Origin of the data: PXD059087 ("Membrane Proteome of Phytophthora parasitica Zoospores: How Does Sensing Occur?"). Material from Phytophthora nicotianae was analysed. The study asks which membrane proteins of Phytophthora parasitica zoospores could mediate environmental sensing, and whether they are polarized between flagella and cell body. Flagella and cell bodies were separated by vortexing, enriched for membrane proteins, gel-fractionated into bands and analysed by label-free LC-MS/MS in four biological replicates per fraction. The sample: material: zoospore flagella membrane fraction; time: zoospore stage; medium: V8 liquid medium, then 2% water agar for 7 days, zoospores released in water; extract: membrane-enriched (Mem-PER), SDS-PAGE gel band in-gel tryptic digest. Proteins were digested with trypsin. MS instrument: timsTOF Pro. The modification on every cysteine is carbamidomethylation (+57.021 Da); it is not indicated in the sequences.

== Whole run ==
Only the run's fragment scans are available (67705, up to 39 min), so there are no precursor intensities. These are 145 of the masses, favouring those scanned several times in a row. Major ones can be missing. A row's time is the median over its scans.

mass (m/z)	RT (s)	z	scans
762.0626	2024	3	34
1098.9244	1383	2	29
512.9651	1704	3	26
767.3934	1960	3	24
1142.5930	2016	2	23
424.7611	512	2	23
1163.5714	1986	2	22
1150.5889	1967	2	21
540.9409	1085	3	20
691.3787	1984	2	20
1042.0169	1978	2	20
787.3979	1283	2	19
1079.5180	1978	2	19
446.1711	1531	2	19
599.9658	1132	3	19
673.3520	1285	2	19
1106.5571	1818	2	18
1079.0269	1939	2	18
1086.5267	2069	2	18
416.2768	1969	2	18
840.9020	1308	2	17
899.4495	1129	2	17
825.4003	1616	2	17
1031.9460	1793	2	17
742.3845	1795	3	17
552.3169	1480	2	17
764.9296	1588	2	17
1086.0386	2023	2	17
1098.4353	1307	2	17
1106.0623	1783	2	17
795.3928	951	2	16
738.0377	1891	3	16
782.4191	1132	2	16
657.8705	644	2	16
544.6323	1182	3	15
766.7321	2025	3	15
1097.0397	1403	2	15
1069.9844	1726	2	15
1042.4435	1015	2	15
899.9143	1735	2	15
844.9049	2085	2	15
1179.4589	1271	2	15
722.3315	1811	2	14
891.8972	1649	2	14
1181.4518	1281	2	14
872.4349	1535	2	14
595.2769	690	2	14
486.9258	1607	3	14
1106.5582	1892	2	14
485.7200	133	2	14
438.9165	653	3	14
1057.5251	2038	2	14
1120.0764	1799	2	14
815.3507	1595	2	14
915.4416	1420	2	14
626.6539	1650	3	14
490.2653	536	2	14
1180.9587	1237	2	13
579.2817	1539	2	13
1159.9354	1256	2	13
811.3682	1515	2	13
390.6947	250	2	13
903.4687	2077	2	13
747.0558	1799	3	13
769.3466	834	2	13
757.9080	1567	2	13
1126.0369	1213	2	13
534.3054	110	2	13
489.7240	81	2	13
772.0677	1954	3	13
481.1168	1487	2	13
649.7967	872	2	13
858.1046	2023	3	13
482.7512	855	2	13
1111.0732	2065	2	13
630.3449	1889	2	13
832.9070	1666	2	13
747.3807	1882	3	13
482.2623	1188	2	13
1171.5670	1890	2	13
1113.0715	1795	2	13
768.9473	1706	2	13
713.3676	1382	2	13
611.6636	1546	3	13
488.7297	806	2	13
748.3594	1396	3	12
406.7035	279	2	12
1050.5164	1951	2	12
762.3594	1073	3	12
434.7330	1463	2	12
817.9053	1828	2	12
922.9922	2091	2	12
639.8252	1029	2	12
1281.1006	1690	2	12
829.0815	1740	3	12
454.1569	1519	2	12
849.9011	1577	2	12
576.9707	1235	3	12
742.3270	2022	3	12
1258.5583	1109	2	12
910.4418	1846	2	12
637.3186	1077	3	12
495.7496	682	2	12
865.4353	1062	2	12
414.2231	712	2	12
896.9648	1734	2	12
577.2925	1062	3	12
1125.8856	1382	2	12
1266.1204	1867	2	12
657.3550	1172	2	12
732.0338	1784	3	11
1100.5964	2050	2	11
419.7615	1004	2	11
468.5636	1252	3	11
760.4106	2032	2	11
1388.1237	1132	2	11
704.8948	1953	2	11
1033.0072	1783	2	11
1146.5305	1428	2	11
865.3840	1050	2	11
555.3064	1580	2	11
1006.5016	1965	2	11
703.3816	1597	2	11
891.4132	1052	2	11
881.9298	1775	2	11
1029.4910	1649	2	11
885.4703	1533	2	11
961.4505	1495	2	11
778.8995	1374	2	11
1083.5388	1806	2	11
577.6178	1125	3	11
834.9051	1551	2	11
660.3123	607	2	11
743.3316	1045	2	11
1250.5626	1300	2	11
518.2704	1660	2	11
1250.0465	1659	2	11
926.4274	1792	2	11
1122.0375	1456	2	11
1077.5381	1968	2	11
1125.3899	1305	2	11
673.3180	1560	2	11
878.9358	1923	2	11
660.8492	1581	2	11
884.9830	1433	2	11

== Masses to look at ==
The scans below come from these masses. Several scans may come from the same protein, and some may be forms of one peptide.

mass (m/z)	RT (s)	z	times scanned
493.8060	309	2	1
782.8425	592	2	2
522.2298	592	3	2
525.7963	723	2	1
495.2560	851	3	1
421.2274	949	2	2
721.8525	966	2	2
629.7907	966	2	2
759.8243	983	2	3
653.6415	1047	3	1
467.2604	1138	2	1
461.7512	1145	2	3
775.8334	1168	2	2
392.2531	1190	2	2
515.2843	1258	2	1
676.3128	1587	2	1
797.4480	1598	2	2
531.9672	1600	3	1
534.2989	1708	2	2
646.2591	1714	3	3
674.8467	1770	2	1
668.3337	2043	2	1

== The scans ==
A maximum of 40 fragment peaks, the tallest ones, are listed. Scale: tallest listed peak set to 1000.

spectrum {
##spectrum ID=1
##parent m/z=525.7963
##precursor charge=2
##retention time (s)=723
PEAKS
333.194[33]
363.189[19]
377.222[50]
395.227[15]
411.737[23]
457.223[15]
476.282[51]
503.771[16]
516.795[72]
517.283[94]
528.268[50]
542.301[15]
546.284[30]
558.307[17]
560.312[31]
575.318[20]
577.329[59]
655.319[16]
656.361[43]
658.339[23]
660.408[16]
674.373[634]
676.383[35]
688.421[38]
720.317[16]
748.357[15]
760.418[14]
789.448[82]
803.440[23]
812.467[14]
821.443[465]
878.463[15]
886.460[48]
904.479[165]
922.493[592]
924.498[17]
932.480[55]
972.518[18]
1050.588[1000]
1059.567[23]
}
Top candidate: KTFPTLTDK, very high
Explained peaks: y3 at 363.189 | b3 at 377.222 | b7²⁺ at 395.227 | prec-H2O²⁺ at 516.795 | prec-NH3²⁺ at 517.283 | int(PTLTD) at 528.268 | b5 at 575.318 | y5 at 577.329 | y6-H2O at 656.361 | y6 at 674.373 | b7 at 789.448 | y7-H2O at 803.440 | y7 at 821.443 | b8-H2O at 886.460 | b8 at 904.479 | y8 at 922.493 | prec at 1050.588

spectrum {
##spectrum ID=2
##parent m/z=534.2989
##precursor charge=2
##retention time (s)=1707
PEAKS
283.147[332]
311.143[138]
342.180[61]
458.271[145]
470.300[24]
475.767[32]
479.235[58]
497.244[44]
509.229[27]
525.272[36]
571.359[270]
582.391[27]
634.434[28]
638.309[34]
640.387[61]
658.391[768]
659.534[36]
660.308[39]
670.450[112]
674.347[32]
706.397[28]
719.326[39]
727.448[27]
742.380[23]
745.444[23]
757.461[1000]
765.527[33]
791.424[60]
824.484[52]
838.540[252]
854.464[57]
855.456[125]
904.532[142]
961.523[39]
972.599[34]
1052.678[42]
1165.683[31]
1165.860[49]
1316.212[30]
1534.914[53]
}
Top candidate: YFVSIVPSR, very high
Explained peaks: a2 at 283.147 | b2 at 311.143 | y3-NH3 at 342.180 | y4 at 458.271 | b4-H2O at 479.235 | b4 at 497.244 | y5 at 571.359 | y6-H2O at 640.387 | y6 at 658.391 | y7 at 757.461 | y8 at 904.532

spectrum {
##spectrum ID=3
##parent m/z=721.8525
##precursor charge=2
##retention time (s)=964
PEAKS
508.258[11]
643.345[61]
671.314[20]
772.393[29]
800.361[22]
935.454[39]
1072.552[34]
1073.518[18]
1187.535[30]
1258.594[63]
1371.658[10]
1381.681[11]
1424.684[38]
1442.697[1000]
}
Top candidate: ALADHYEPEEIR, very high
Explained peaks: b5 at 508.258 | y5 at 643.345 | b6 at 671.314 | y6 at 772.393 | b7 at 800.361 | y7 at 935.454 | y9 at 1187.535 | y10 at 1258.594 | y11 at 1371.658 | prec at 1442.697

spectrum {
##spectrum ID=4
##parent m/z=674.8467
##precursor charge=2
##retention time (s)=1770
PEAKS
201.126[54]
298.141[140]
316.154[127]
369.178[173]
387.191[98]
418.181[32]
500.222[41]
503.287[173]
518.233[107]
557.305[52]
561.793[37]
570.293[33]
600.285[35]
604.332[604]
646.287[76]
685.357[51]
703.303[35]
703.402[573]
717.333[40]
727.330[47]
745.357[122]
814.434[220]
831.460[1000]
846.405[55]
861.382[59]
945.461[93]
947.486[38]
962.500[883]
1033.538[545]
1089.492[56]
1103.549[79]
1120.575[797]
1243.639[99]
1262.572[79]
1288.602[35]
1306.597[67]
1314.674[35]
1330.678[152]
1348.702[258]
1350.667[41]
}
Top candidate: DLSAMQVTNELK, very high
Explained peaks: a2 at 201.126 | b3-H2O at 298.141 | b3 at 316.154 | b4-H2O at 369.178 | b4 at 387.191 | b5-H2O at 500.222 | y4 at 503.287 | b5 at 518.233 | y5 at 604.332 | b6 at 646.287 | y6 at 703.402 | b7 at 745.357 | y7-NH3 at 814.434 | y7 at 831.460 | b8 at 846.405 | y8 at 962.500 | y9 at 1033.538 | b10 at 1089.492 | y10-NH3 at 1103.549 | y10 at 1120.575

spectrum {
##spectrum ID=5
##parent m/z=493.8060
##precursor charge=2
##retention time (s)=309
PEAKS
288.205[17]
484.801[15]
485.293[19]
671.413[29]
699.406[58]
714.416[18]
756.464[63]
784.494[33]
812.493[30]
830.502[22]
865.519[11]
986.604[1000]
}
Top candidate: not identified

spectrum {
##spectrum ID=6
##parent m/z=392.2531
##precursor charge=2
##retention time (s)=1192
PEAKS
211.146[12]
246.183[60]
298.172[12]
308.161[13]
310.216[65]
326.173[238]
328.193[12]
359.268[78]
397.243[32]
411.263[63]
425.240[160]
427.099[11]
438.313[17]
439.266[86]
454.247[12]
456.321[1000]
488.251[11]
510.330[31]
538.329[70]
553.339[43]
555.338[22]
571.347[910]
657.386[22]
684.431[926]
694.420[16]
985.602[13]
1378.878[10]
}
Top candidate: VIDPLVK, high
Explained peaks: int(PL) at 211.146 | y2 at 246.183 | int(PLV) at 310.216 | int(IDP) at 326.173 | b3 at 328.193 | y3 at 359.268 | b4 at 425.240 | y4-H2O at 438.313 | y4 at 456.321 | a5 at 510.330 | b5 at 538.329 | y5-H2O at 553.339 | y5 at 571.347 | y6 at 684.431

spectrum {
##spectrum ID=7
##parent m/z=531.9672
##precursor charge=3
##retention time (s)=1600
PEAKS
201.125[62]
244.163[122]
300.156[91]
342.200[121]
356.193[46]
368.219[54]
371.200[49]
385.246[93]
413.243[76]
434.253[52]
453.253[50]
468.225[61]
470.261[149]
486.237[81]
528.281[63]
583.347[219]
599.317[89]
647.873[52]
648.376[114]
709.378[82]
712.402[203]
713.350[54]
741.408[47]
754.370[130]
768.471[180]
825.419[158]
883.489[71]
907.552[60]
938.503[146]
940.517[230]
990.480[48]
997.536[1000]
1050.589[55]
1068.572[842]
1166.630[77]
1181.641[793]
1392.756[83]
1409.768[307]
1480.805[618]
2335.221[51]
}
Top candidate: LADILAGGDGKLPEPK, very high
Explained peaks: y2 at 244.163 | b3 at 300.156 | a4 at 385.246 | b4 at 413.243 | y4 at 470.261 | y5 at 583.347 | y13²⁺ at 647.873 | y7 at 768.471 | y8 at 883.489 | y9 at 940.517 | y10 at 997.536 | y11 at 1068.572 | y12 at 1181.641 | y14-NH3 at 1392.756 | y14 at 1409.768 | y15 at 1480.805

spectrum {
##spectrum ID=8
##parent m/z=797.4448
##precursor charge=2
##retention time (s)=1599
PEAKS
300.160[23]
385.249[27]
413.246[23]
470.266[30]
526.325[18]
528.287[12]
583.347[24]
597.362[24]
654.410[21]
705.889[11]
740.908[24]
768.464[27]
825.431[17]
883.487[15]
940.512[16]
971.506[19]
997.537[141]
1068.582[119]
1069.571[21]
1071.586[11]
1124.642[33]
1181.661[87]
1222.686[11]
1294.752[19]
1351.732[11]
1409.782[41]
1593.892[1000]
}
The same neutral mass as scan 7, in a different charge state and at about the same time. The peaks in common include scan 7's y5, y7, y8, y9, y10, y11, y12 and y14.
Top candidate: LADILAGGDGKLPEPK, very high
Explained peaks: b3 at 300.160 | a4 at 385.249 | b4 at 413.246 | y4 at 470.266 | b5 at 526.325 | y5 at 583.347 | b6 at 597.362 | y15²⁺ at 740.908 | y7 at 768.464 | y8 at 883.487 | y9 at 940.512 | y10 at 997.537 | y11 at 1068.582 | b12 at 1124.642 | y12 at 1181.661 | y13 at 1294.752 | y14 at 1409.782 | prec at 1593.892

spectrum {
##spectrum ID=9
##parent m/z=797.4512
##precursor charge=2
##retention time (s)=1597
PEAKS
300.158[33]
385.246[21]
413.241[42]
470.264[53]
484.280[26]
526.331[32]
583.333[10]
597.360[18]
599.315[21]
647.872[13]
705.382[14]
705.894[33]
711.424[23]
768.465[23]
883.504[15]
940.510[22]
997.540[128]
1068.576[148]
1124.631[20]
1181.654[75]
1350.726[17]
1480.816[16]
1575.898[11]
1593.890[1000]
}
The same neutral mass as scan 7, at another charge and at about the same time. Recurring here: that scan's y7, y8, y9, y10, y11, y12, y13²⁺ and y15.
Top candidate: LADILAGGDGKLPEPK, very high
Explained peaks: b3 at 300.158 | a4 at 385.246 | b4 at 413.241 | y4 at 470.264 | b5 at 526.331 | b6 at 597.360 | y13²⁺ at 647.872 | y14²⁺ at 705.382 | y7 at 768.465 | y8 at 883.504 | y9 at 940.510 | y10 at 997.540 | y11 at 1068.576 | b12 at 1124.631 | y12 at 1181.654 | b14 at 1350.726 | y15 at 1480.816 | prec at 1593.890

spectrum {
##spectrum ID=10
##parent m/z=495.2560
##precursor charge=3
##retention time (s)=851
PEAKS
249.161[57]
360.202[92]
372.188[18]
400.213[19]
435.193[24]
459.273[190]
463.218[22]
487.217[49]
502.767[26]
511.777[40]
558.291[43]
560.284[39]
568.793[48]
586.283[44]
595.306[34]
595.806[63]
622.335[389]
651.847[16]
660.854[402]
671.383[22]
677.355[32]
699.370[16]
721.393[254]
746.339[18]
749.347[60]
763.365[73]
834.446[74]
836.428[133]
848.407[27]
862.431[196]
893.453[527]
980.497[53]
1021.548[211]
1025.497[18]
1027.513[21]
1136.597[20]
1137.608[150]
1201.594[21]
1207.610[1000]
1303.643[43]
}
Top candidate: YLADKGDVYVNAR, very high
Explained peaks: a2 at 249.161 | y3 at 360.202 | int(ADKG) at 372.188 | int(GDVY) at 435.193 | y4 at 459.273 | b4 at 463.218 | y9-NH3²⁺ at 502.767 | y10-NH3²⁺ at 560.284 | y10²⁺ at 568.793 | y11-H2O²⁺ at 595.306 | y5 at 622.335 | y12-H2O²⁺ at 651.847 | y12²⁺ at 660.854 | y6 at 721.393 | b7-NH3 at 746.339 | b7 at 763.365 | y7 at 836.428 | b8 at 862.431 | y8 at 893.453 | y9 at 1021.548 | b9 at 1025.497 | y11 at 1207.610

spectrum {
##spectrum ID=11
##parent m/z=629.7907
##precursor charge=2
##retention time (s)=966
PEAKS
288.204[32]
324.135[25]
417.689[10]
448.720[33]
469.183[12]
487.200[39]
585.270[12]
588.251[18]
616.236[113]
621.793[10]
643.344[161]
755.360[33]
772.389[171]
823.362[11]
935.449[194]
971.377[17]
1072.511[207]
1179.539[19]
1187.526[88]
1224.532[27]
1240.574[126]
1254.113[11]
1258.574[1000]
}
Compared with scan 3, this peptide measures about 184.12 Da lighter. The peaks in common include scan 3's y5, y6, y7 and y9. Moved by the same mass: that scan's b5 to 324.135 (b3 here), b6 to 487.200 (b4 here), b7 to 616.236 (b5 here).
Top candidate: ADHYEPEEIR, very high
Explained peaks: y2 at 288.204 | b3 at 324.135 | b4-H2O at 469.183 | b4 at 487.200 | y9-H2O²⁺ at 585.270 | b5 at 616.236 | y5 at 643.344 | y6-NH3 at 755.360 | y6 at 772.389 | y7 at 935.449 | b8 at 971.377 | y8 at 1072.511 | y9 at 1187.526 | prec at 1258.574

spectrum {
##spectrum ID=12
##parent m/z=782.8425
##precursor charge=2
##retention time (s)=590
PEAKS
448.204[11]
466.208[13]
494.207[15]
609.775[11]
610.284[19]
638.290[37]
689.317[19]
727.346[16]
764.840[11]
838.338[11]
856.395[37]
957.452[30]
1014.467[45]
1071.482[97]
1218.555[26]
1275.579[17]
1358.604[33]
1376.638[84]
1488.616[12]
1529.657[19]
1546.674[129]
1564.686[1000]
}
Top candidate: GMTGFGGTEADQHTR, very high
Explained peaks: b5 at 494.207 | y11²⁺ at 609.775 | y12²⁺ at 638.290 | y6 at 727.346 | b9 at 838.338 | y7 at 856.395 | y8 at 957.452 | y9 at 1014.467 | y10 at 1071.482 | y11 at 1218.555 | y12 at 1275.579 | y13-H2O at 1358.604 | y13 at 1376.638 | prec at 1564.686

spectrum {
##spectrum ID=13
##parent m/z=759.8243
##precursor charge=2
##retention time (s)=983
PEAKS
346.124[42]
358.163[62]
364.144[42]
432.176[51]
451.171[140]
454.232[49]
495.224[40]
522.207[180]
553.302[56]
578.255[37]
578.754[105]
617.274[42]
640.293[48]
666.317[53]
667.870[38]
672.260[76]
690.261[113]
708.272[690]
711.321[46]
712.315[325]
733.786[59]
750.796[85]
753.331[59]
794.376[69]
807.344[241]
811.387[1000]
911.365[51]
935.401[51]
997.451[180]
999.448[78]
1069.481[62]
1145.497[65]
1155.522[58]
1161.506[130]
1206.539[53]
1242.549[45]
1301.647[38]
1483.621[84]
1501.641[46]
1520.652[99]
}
Top candidate: VEEPEQVGEASSEE, very high
Explained peaks: y3-H2O at 346.124 | b3 at 358.163 | y4 at 451.171 | int(PEQV) at 454.232 | y5 at 522.207 | int(PEQVGE) at 640.293 | y7-H2O at 690.261 | y7 at 708.272 | b6 at 712.315 | y8 at 807.344 | b7 at 811.387 | y9 at 935.401 | b9 at 997.451 | b11 at 1155.522 | y11 at 1161.506 | b12 at 1242.549

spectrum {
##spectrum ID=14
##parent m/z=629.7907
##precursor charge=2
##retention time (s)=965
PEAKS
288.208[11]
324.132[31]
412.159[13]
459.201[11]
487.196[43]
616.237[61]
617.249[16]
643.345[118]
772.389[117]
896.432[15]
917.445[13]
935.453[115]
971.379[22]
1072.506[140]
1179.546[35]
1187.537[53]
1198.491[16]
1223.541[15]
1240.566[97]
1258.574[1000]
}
Same precursor as scan 11 and at about the same time. Recurring here: that scan's b5, b8, y2, y5, y6, y7, y8 and y9.
Top candidate: ADHYEPEEIR, very high
Explained peaks: y2 at 288.208 | b3 at 324.132 | a4 at 459.201 | b4 at 487.196 | b5 at 616.237 | y5 at 643.345 | y6 at 772.389 | y7-H2O at 917.445 | y7 at 935.453 | b8 at 971.379 | y8 at 1072.506 | y9 at 1187.537 | prec at 1258.574

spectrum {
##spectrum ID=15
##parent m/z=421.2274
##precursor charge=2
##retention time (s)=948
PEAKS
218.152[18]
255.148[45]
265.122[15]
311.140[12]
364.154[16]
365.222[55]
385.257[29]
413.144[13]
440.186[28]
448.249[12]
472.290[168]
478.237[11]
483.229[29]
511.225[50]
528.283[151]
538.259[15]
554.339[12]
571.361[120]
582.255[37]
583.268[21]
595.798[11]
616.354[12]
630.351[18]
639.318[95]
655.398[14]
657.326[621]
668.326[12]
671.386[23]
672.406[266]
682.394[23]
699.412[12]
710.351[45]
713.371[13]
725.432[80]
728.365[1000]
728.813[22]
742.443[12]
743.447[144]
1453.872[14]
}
Top candidate: LAEYFAK, high
Explained peaks: y2 at 218.152 | int(YF) at 311.140 | int(AEY) at 364.154 | y3 at 365.222 | int(EYF) at 440.186 | int(AEYF) at 511.225 | y4 at 528.283 | y5-H2O at 639.318 | y5 at 657.326 | y6-H2O at 710.351 | y6 at 728.365
Probably co-isolated: VATVSLPR, charge 2, m/z 421.76; its peaks: y3 at 385.257 | y4 at 472.290 | y5 at 571.361 | y6 at 672.406 | y7 at 743.447

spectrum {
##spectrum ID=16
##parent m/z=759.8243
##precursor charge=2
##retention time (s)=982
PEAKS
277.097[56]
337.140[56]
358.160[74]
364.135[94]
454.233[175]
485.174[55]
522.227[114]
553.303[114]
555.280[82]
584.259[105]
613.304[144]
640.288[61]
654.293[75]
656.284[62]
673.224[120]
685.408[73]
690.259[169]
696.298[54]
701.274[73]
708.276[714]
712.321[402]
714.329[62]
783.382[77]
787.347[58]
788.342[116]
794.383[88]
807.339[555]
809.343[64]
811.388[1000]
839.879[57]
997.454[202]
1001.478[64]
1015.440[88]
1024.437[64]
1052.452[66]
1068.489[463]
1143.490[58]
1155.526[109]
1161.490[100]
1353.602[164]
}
The same precursor as scan 13 and at about the same time. Recurring here: scan 13's b3, b6, b7, b9, b11, y7, y8 and y11.
Top candidate: VEEPEQVGEASSEE, very high
Explained peaks: b3 at 358.160 | y3 at 364.135 | int(PEQV) at 454.233 | b5 at 584.259 | y7-H2O at 690.259 | y7 at 708.276 | b6 at 712.321 | y8 at 807.339 | b7 at 811.388 | b9 at 997.454 | b10 at 1068.489 | y11-H2O at 1143.490 | b11 at 1155.526 | y11 at 1161.490 | b13-H2O at 1353.602

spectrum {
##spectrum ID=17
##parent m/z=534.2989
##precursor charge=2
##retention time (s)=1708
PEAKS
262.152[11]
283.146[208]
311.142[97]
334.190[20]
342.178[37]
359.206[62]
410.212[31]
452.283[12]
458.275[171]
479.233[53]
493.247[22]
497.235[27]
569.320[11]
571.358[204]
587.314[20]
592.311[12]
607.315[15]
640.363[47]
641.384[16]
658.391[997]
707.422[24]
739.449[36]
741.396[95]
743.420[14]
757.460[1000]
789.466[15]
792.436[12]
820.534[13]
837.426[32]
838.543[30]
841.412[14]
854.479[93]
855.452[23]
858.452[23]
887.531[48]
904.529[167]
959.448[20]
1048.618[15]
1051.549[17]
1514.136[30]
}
The same precursor as scan 2 and at about the same time. The peaks in common include that scan's b2, y4, y5, y6, y7 and y8.
Top candidate: YFVSIVPSR, very high
Explained peaks: y2 at 262.152 | a2 at 283.146 | b2 at 311.142 | y3-NH3 at 342.178 | y3 at 359.206 | b3 at 410.212 | y4 at 458.275 | b4-H2O at 479.233 | y5 at 571.358 | b5-H2O at 592.311 | y6 at 658.391 | y7-H2O at 739.449 | y7 at 757.460 | y8 at 904.529

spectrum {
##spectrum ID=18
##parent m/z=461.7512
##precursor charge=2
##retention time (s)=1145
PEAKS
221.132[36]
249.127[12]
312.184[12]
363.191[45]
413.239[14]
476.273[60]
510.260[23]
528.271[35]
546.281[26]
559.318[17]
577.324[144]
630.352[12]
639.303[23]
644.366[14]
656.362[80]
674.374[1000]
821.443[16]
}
Relative to scan 1, the neutral mass is about 128.09 Da lighter. Recurring here: that scan's y3, y5, y6 and y7. Shifted by that mass: that scan's b3 to 249.127 (b2 here).
Top candidate: TFPTLTDK, very high
Explained peaks: a2 at 221.132 | b2 at 249.127 | y3 at 363.191 | int(PTLT) at 413.239 | y4 at 476.273 | int(PTLTD) at 528.271 | y5-H2O at 559.318 | y5 at 577.324 | y6-H2O at 656.362 | y6 at 674.374 | y7 at 821.443

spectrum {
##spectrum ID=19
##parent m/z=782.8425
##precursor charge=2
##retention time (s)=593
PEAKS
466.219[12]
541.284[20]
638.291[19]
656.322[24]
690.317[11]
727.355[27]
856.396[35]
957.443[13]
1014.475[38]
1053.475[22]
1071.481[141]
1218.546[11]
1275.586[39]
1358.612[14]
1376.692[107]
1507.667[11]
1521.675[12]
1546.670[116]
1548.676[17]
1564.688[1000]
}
Same precursor as scan 12 and at about the same time. Recurring here: scan 12's y6, y7, y8, y9, y10, y11, y12 and y12²⁺.
Top candidate: GMTGFGGTEADQHTR, very high
Explained peaks: y4 at 541.284 | y12²⁺ at 638.291 | y5 at 656.322 | y6 at 727.355 | y7 at 856.396 | y8 at 957.443 | y9 at 1014.475 | y10-H2O at 1053.475 | y10 at 1071.481 | y11 at 1218.546 | y12 at 1275.586 | y13-H2O at 1358.612 | y14 at 1507.667 | prec at 1564.688

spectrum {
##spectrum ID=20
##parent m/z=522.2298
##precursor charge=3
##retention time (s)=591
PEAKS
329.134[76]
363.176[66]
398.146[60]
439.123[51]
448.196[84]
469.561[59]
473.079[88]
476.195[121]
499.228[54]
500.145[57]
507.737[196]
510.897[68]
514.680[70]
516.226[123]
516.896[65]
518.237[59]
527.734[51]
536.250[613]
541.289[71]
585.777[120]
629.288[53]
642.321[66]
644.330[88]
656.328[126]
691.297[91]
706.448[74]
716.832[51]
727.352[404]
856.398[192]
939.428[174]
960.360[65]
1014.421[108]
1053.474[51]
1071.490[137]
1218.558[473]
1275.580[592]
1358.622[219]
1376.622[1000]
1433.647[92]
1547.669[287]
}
The same neutral mass as scan 12, in a different charge state and at about the same time. Recurring here: that scan's y6, y7, y10, y11, y12 and y13.
Top candidate: GMTGFGGTEADQHTR, very high
Explained peaks: b4-H2O at 329.134 | b5-H2O at 476.195 | y9-NH3²⁺ at 499.228 | y9²⁺ at 507.737 | prec-H2O³⁺ at 516.226 | y10-NH3²⁺ at 527.734 | y10²⁺ at 536.250 | y4 at 541.289 | y12-H2O²⁺ at 629.288 | b8-H2O at 691.297 | y6 at 727.352 | y7 at 856.398 | y8-H2O at 939.428 | y10-H2O at 1053.474 | y10 at 1071.490 | y11 at 1218.558 | y12 at 1275.580 | y13-H2O at 1358.622 | y13 at 1376.622

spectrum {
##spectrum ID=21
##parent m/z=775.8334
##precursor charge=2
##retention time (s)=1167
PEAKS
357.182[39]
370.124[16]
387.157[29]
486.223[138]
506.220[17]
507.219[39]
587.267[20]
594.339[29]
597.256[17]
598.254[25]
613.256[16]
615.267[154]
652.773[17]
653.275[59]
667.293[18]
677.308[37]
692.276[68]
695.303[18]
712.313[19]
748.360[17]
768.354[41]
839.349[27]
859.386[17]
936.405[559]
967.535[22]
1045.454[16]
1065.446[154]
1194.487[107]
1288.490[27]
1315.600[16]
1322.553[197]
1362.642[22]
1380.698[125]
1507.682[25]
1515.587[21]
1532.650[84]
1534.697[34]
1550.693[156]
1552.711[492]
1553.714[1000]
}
Top candidate: DIQEEPFGENGCR, very high
Explained peaks: b3 at 357.182 | b4 at 486.223 | y4 at 506.220 | a5 at 587.267 | b5-H2O at 597.256 | b5 at 615.267 | y11-H2O²⁺ at 652.773 | y11-NH3²⁺ at 653.275 | y6 at 692.276 | b6-NH3 at 695.303 | b6 at 712.313 | y7 at 839.349 | b7 at 859.386 | y8 at 936.405 | b9 at 1045.454 | y9 at 1065.446 | y10 at 1194.487 | y11 at 1322.553

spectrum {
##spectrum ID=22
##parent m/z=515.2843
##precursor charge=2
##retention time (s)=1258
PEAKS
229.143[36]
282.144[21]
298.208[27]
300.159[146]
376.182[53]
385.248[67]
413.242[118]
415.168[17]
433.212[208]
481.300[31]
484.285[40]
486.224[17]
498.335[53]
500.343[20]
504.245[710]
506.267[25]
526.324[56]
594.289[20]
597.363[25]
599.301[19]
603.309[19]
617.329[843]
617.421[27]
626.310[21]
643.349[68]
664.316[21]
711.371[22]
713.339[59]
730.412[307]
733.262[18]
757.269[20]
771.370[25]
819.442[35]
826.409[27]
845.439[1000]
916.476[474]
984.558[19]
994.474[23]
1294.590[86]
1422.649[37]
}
Relative to scan 8, the neutral mass is about 564.32 Da lighter. Recurring here: that scan's b3, b4, b5 and b6. Moved by the same mass: that scan's y9 to 376.182 (y4 here), y10 to 433.212 (y5 here), y12 to 617.329 (y7 here).
Top candidate: LADILAGGDGK, very high
Explained peaks: b3-H2O at 282.144 | b3 at 300.159 | y4 at 376.182 | a4 at 385.248 | b4 at 413.242 | y5 at 433.212 | y6 at 504.245 | b5 at 526.324 | b6 at 597.363 | y7 at 617.329 | y8 at 730.412 | y9 at 845.439 | y10 at 916.476

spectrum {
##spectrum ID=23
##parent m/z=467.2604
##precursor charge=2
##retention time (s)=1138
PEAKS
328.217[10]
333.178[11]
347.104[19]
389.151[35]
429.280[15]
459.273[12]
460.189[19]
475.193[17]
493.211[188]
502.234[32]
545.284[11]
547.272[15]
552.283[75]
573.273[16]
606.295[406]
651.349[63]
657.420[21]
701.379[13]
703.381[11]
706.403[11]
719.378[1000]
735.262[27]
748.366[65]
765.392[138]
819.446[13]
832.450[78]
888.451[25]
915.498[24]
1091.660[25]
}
Top candidate: TLLLCDAK, high
Explained peaks: b3 at 328.217 | y3 at 333.178 | int(CDA) at 347.104 | int(LCD) at 389.151 | int(LCDA) at 460.189 | y4-H2O at 475.193 | y4 at 493.211 | int(LLCD) at 502.234 | y5 at 606.295 | y6-H2O at 701.379 | y6 at 719.378 | y7 at 832.450

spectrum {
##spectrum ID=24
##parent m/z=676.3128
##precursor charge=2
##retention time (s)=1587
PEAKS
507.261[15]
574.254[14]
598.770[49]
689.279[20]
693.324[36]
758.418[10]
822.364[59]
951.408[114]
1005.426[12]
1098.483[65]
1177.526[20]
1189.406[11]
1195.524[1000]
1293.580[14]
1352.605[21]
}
Top candidate: GVPFEEADSSWK, very high
Explained peaks: y4 at 507.261 | int(PFEEA) at 574.254 | int(PFEEAD) at 689.279 | y6 at 693.324 | y7 at 822.364 | y8 at 951.408 | y9 at 1098.483 | y10-H2O at 1177.526 | y10 at 1195.524

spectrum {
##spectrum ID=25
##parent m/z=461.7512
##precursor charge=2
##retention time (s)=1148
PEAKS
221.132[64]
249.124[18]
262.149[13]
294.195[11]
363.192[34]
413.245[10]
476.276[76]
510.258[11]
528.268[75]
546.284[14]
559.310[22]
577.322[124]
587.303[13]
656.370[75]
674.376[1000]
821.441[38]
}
The same precursor as scan 18 and at about the same time. Recurring here: scan 18's b2, y3, y4, y5, y6 and y7.
Top candidate: TFPTLTDK, very high
Explained peaks: a2 at 221.132 | b2 at 249.124 | y3 at 363.192 | int(PTLT) at 413.245 | y4 at 476.276 | int(PTLTD) at 528.268 | y5-H2O at 559.310 | y5 at 577.322 | y6-H2O at 656.370 | y6 at 674.376 | y7 at 821.441

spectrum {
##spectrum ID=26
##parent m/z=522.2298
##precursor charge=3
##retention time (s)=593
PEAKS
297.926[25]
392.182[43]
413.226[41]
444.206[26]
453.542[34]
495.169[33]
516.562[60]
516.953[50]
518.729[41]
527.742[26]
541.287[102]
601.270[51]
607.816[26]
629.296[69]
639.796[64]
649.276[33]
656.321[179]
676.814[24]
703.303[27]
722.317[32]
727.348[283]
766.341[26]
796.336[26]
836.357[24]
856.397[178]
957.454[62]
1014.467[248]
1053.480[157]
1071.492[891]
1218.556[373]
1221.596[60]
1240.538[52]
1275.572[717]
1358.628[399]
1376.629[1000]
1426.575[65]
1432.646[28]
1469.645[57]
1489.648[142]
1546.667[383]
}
Same precursor as scan 20 and at about the same time. The peaks in common include that scan's y4, y6, y7, y10, y11, y12 and y13.
Top candidate: GMTGFGGTEADQHTR, very high
Explained peaks: y3 at 413.226 | prec-NH3³⁺ at 516.562 | y10-NH3²⁺ at 527.742 | y4 at 541.287 | y11-NH3²⁺ at 601.270 | y12-H2O²⁺ at 629.296 | y5 at 656.321 | y6 at 727.348 | y7 at 856.397 | y8 at 957.454 | y9 at 1014.467 | y10-H2O at 1053.480 | y10 at 1071.492 | y11 at 1218.556 | y12 at 1275.572 | y13-H2O at 1358.628 | y13 at 1376.629 | y14-H2O at 1489.648

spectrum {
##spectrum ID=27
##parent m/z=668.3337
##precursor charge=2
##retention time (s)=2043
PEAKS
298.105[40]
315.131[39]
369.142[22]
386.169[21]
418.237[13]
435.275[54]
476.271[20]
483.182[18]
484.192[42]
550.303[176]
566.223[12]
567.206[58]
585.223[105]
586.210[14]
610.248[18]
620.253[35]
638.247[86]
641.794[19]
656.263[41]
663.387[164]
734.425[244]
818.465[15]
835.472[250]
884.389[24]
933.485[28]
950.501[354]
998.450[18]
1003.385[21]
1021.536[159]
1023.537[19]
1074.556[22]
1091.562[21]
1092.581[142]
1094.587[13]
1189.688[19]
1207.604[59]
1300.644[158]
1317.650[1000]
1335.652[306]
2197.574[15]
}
Top candidate: QDAADTALDFLR, very high
Explained peaks: b3-NH3 at 298.105 | b3 at 315.131 | b4-NH3 at 369.142 | b4 at 386.169 | y7²⁺ at 418.237 | y3 at 435.275 | b5-H2O at 483.182 | y4 at 550.303 | b6-NH3 at 585.223 | b7-NH3 at 656.263 | y5 at 663.387 | y6 at 734.425 | y7 at 835.472 | y8 at 950.501 | y9 at 1021.536 | y10-H2O at 1074.556 | y10 at 1092.581 | y11 at 1207.604

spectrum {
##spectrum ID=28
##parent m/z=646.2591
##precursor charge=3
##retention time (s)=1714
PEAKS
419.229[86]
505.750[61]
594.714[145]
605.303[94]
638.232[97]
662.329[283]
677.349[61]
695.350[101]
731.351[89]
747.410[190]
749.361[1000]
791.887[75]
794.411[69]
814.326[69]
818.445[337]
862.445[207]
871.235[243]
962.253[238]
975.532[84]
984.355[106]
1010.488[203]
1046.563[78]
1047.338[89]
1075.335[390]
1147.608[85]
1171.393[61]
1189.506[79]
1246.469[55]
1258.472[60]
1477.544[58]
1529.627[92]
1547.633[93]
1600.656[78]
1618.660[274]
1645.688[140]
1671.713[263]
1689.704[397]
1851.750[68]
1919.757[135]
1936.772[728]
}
Top candidate: none found

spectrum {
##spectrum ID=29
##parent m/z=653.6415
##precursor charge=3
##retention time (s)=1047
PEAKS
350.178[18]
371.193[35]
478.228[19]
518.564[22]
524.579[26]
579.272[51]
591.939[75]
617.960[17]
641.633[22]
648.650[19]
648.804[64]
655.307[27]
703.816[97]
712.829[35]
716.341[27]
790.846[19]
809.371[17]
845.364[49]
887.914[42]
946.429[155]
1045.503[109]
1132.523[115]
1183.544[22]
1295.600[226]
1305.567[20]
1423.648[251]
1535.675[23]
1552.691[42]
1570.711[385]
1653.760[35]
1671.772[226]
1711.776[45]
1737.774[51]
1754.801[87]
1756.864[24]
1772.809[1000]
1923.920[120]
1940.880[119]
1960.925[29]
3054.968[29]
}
Top candidate: SVTTFQYSVTEHETSSR, very high
Explained peaks: b4-H2O at 371.193 | int(TTFQ) at 478.228 | y5 at 579.272 | y12-NH3²⁺ at 703.816 | y6 at 716.341 | b7-H2O at 809.371 | y7 at 845.364 | y8 at 946.429 | y9 at 1045.503 | y10 at 1132.523 | y11 at 1295.600 | y12 at 1423.648 | y13-H2O at 1552.691 | y13 at 1570.711 | y14-H2O at 1653.760 | y14 at 1671.772 | y15-H2O at 1754.801 | y15 at 1772.809

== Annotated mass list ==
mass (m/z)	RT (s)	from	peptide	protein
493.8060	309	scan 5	unlabelled	-
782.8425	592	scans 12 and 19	GMTGFGGTEADQHTR	Thioredoxin-like fold domain-containing protein (W2K192)
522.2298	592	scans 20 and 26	GMTGFGGTEADQHTR	Thioredoxin-like fold domain-containing protein (W2K192)
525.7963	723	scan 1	KTFPTLTDK	Thioredoxin-like fold domain-containing protein (W2K192)
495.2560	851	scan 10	YLADKGDVYVNAR	Pentacotripeptide-repeat region of PRORP domain-containing protein (W2JGN6)
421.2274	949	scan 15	LAEYFAK	Pentacotripeptide-repeat region of PRORP domain-containing protein (W2JGN6)
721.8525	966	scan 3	ALADHYEPEEIR	Thioredoxin-like fold domain-containing protein (W2K192)
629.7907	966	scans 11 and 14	ADHYEPEEIR	Thioredoxin-like fold domain-containing protein (W2K192)
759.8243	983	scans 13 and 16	VEEPEQVGEASSEE	Pentacotripeptide-repeat region of PRORP domain-containing protein (W2JGN6)
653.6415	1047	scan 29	SVTTFQYSVTEHETSSR	Endoplasmic reticulum-Golgi intermediate compartment protein 1 (W2K745)
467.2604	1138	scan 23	TLLLCDAK	Pentacotripeptide-repeat region of PRORP domain-containing protein (W2JGN6)
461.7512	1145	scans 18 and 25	TFPTLTDK	Thioredoxin-like fold domain-containing protein (W2K192)
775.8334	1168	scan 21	DIQEEPFGENGCR	Endoplasmic reticulum-Golgi intermediate compartment protein 1 (W2K745)
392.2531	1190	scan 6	VIDPLVK	Thioredoxin-like fold domain-containing protein (W2K192)
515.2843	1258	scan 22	LADILAGGDGK	Pentacotripeptide-repeat region of PRORP domain-containing protein (W2JGN6)
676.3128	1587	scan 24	GVPFEEADSSWK	Thioredoxin-like fold domain-containing protein (W2K192)
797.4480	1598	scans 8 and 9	LADILAGGDGKLPEPK	Pentacotripeptide-repeat region of PRORP domain-containing protein (W2JGN6)
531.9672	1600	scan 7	LADILAGGDGKLPEPK	Pentacotripeptide-repeat region of PRORP domain-containing protein (W2JGN6)
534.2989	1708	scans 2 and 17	YFVSIVPSR	Endoplasmic reticulum-Golgi intermediate compartment protein 1 (W2K745)
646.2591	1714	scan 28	unlabelled	-
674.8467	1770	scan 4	DLSAMQVTNELK	Thioredoxin-like fold domain-containing protein (W2K192)
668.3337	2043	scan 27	QDAADTALDFLR	Pentacotripeptide-repeat region of PRORP domain-containing protein (W2JGN6)

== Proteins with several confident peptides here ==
- Scans 1, 3, 4, 6, 11, 12, 14, 18, 19, 20, 24, 25 and 26: 8 peptides of Thioredoxin-like fold domain-containing protein (L917_20331, W2K192). These scans cover residues 62-73, 127-138, 143-151, 156-170, 191-202 and 209-215 of its 223 residues.
- Scans 2, 17, 21 and 29: 3 peptides of Endoplasmic reticulum-Golgi intermediate compartment protein 1 (AM587_10009609, W2K745). These scans cover residues 99-111, 182-190 and 198-214 of its 278 residues.
- Scans 7, 8, 9, 10, 13, 15, 16, 22, 23 and 27: 7 peptides of Pentacotripeptide-repeat region of PRORP domain-containing protein (AM587_10016616, W2JGN6). These scans cover residues 86-93, 112-123, 140-146 and 227-269 of its 278 residues.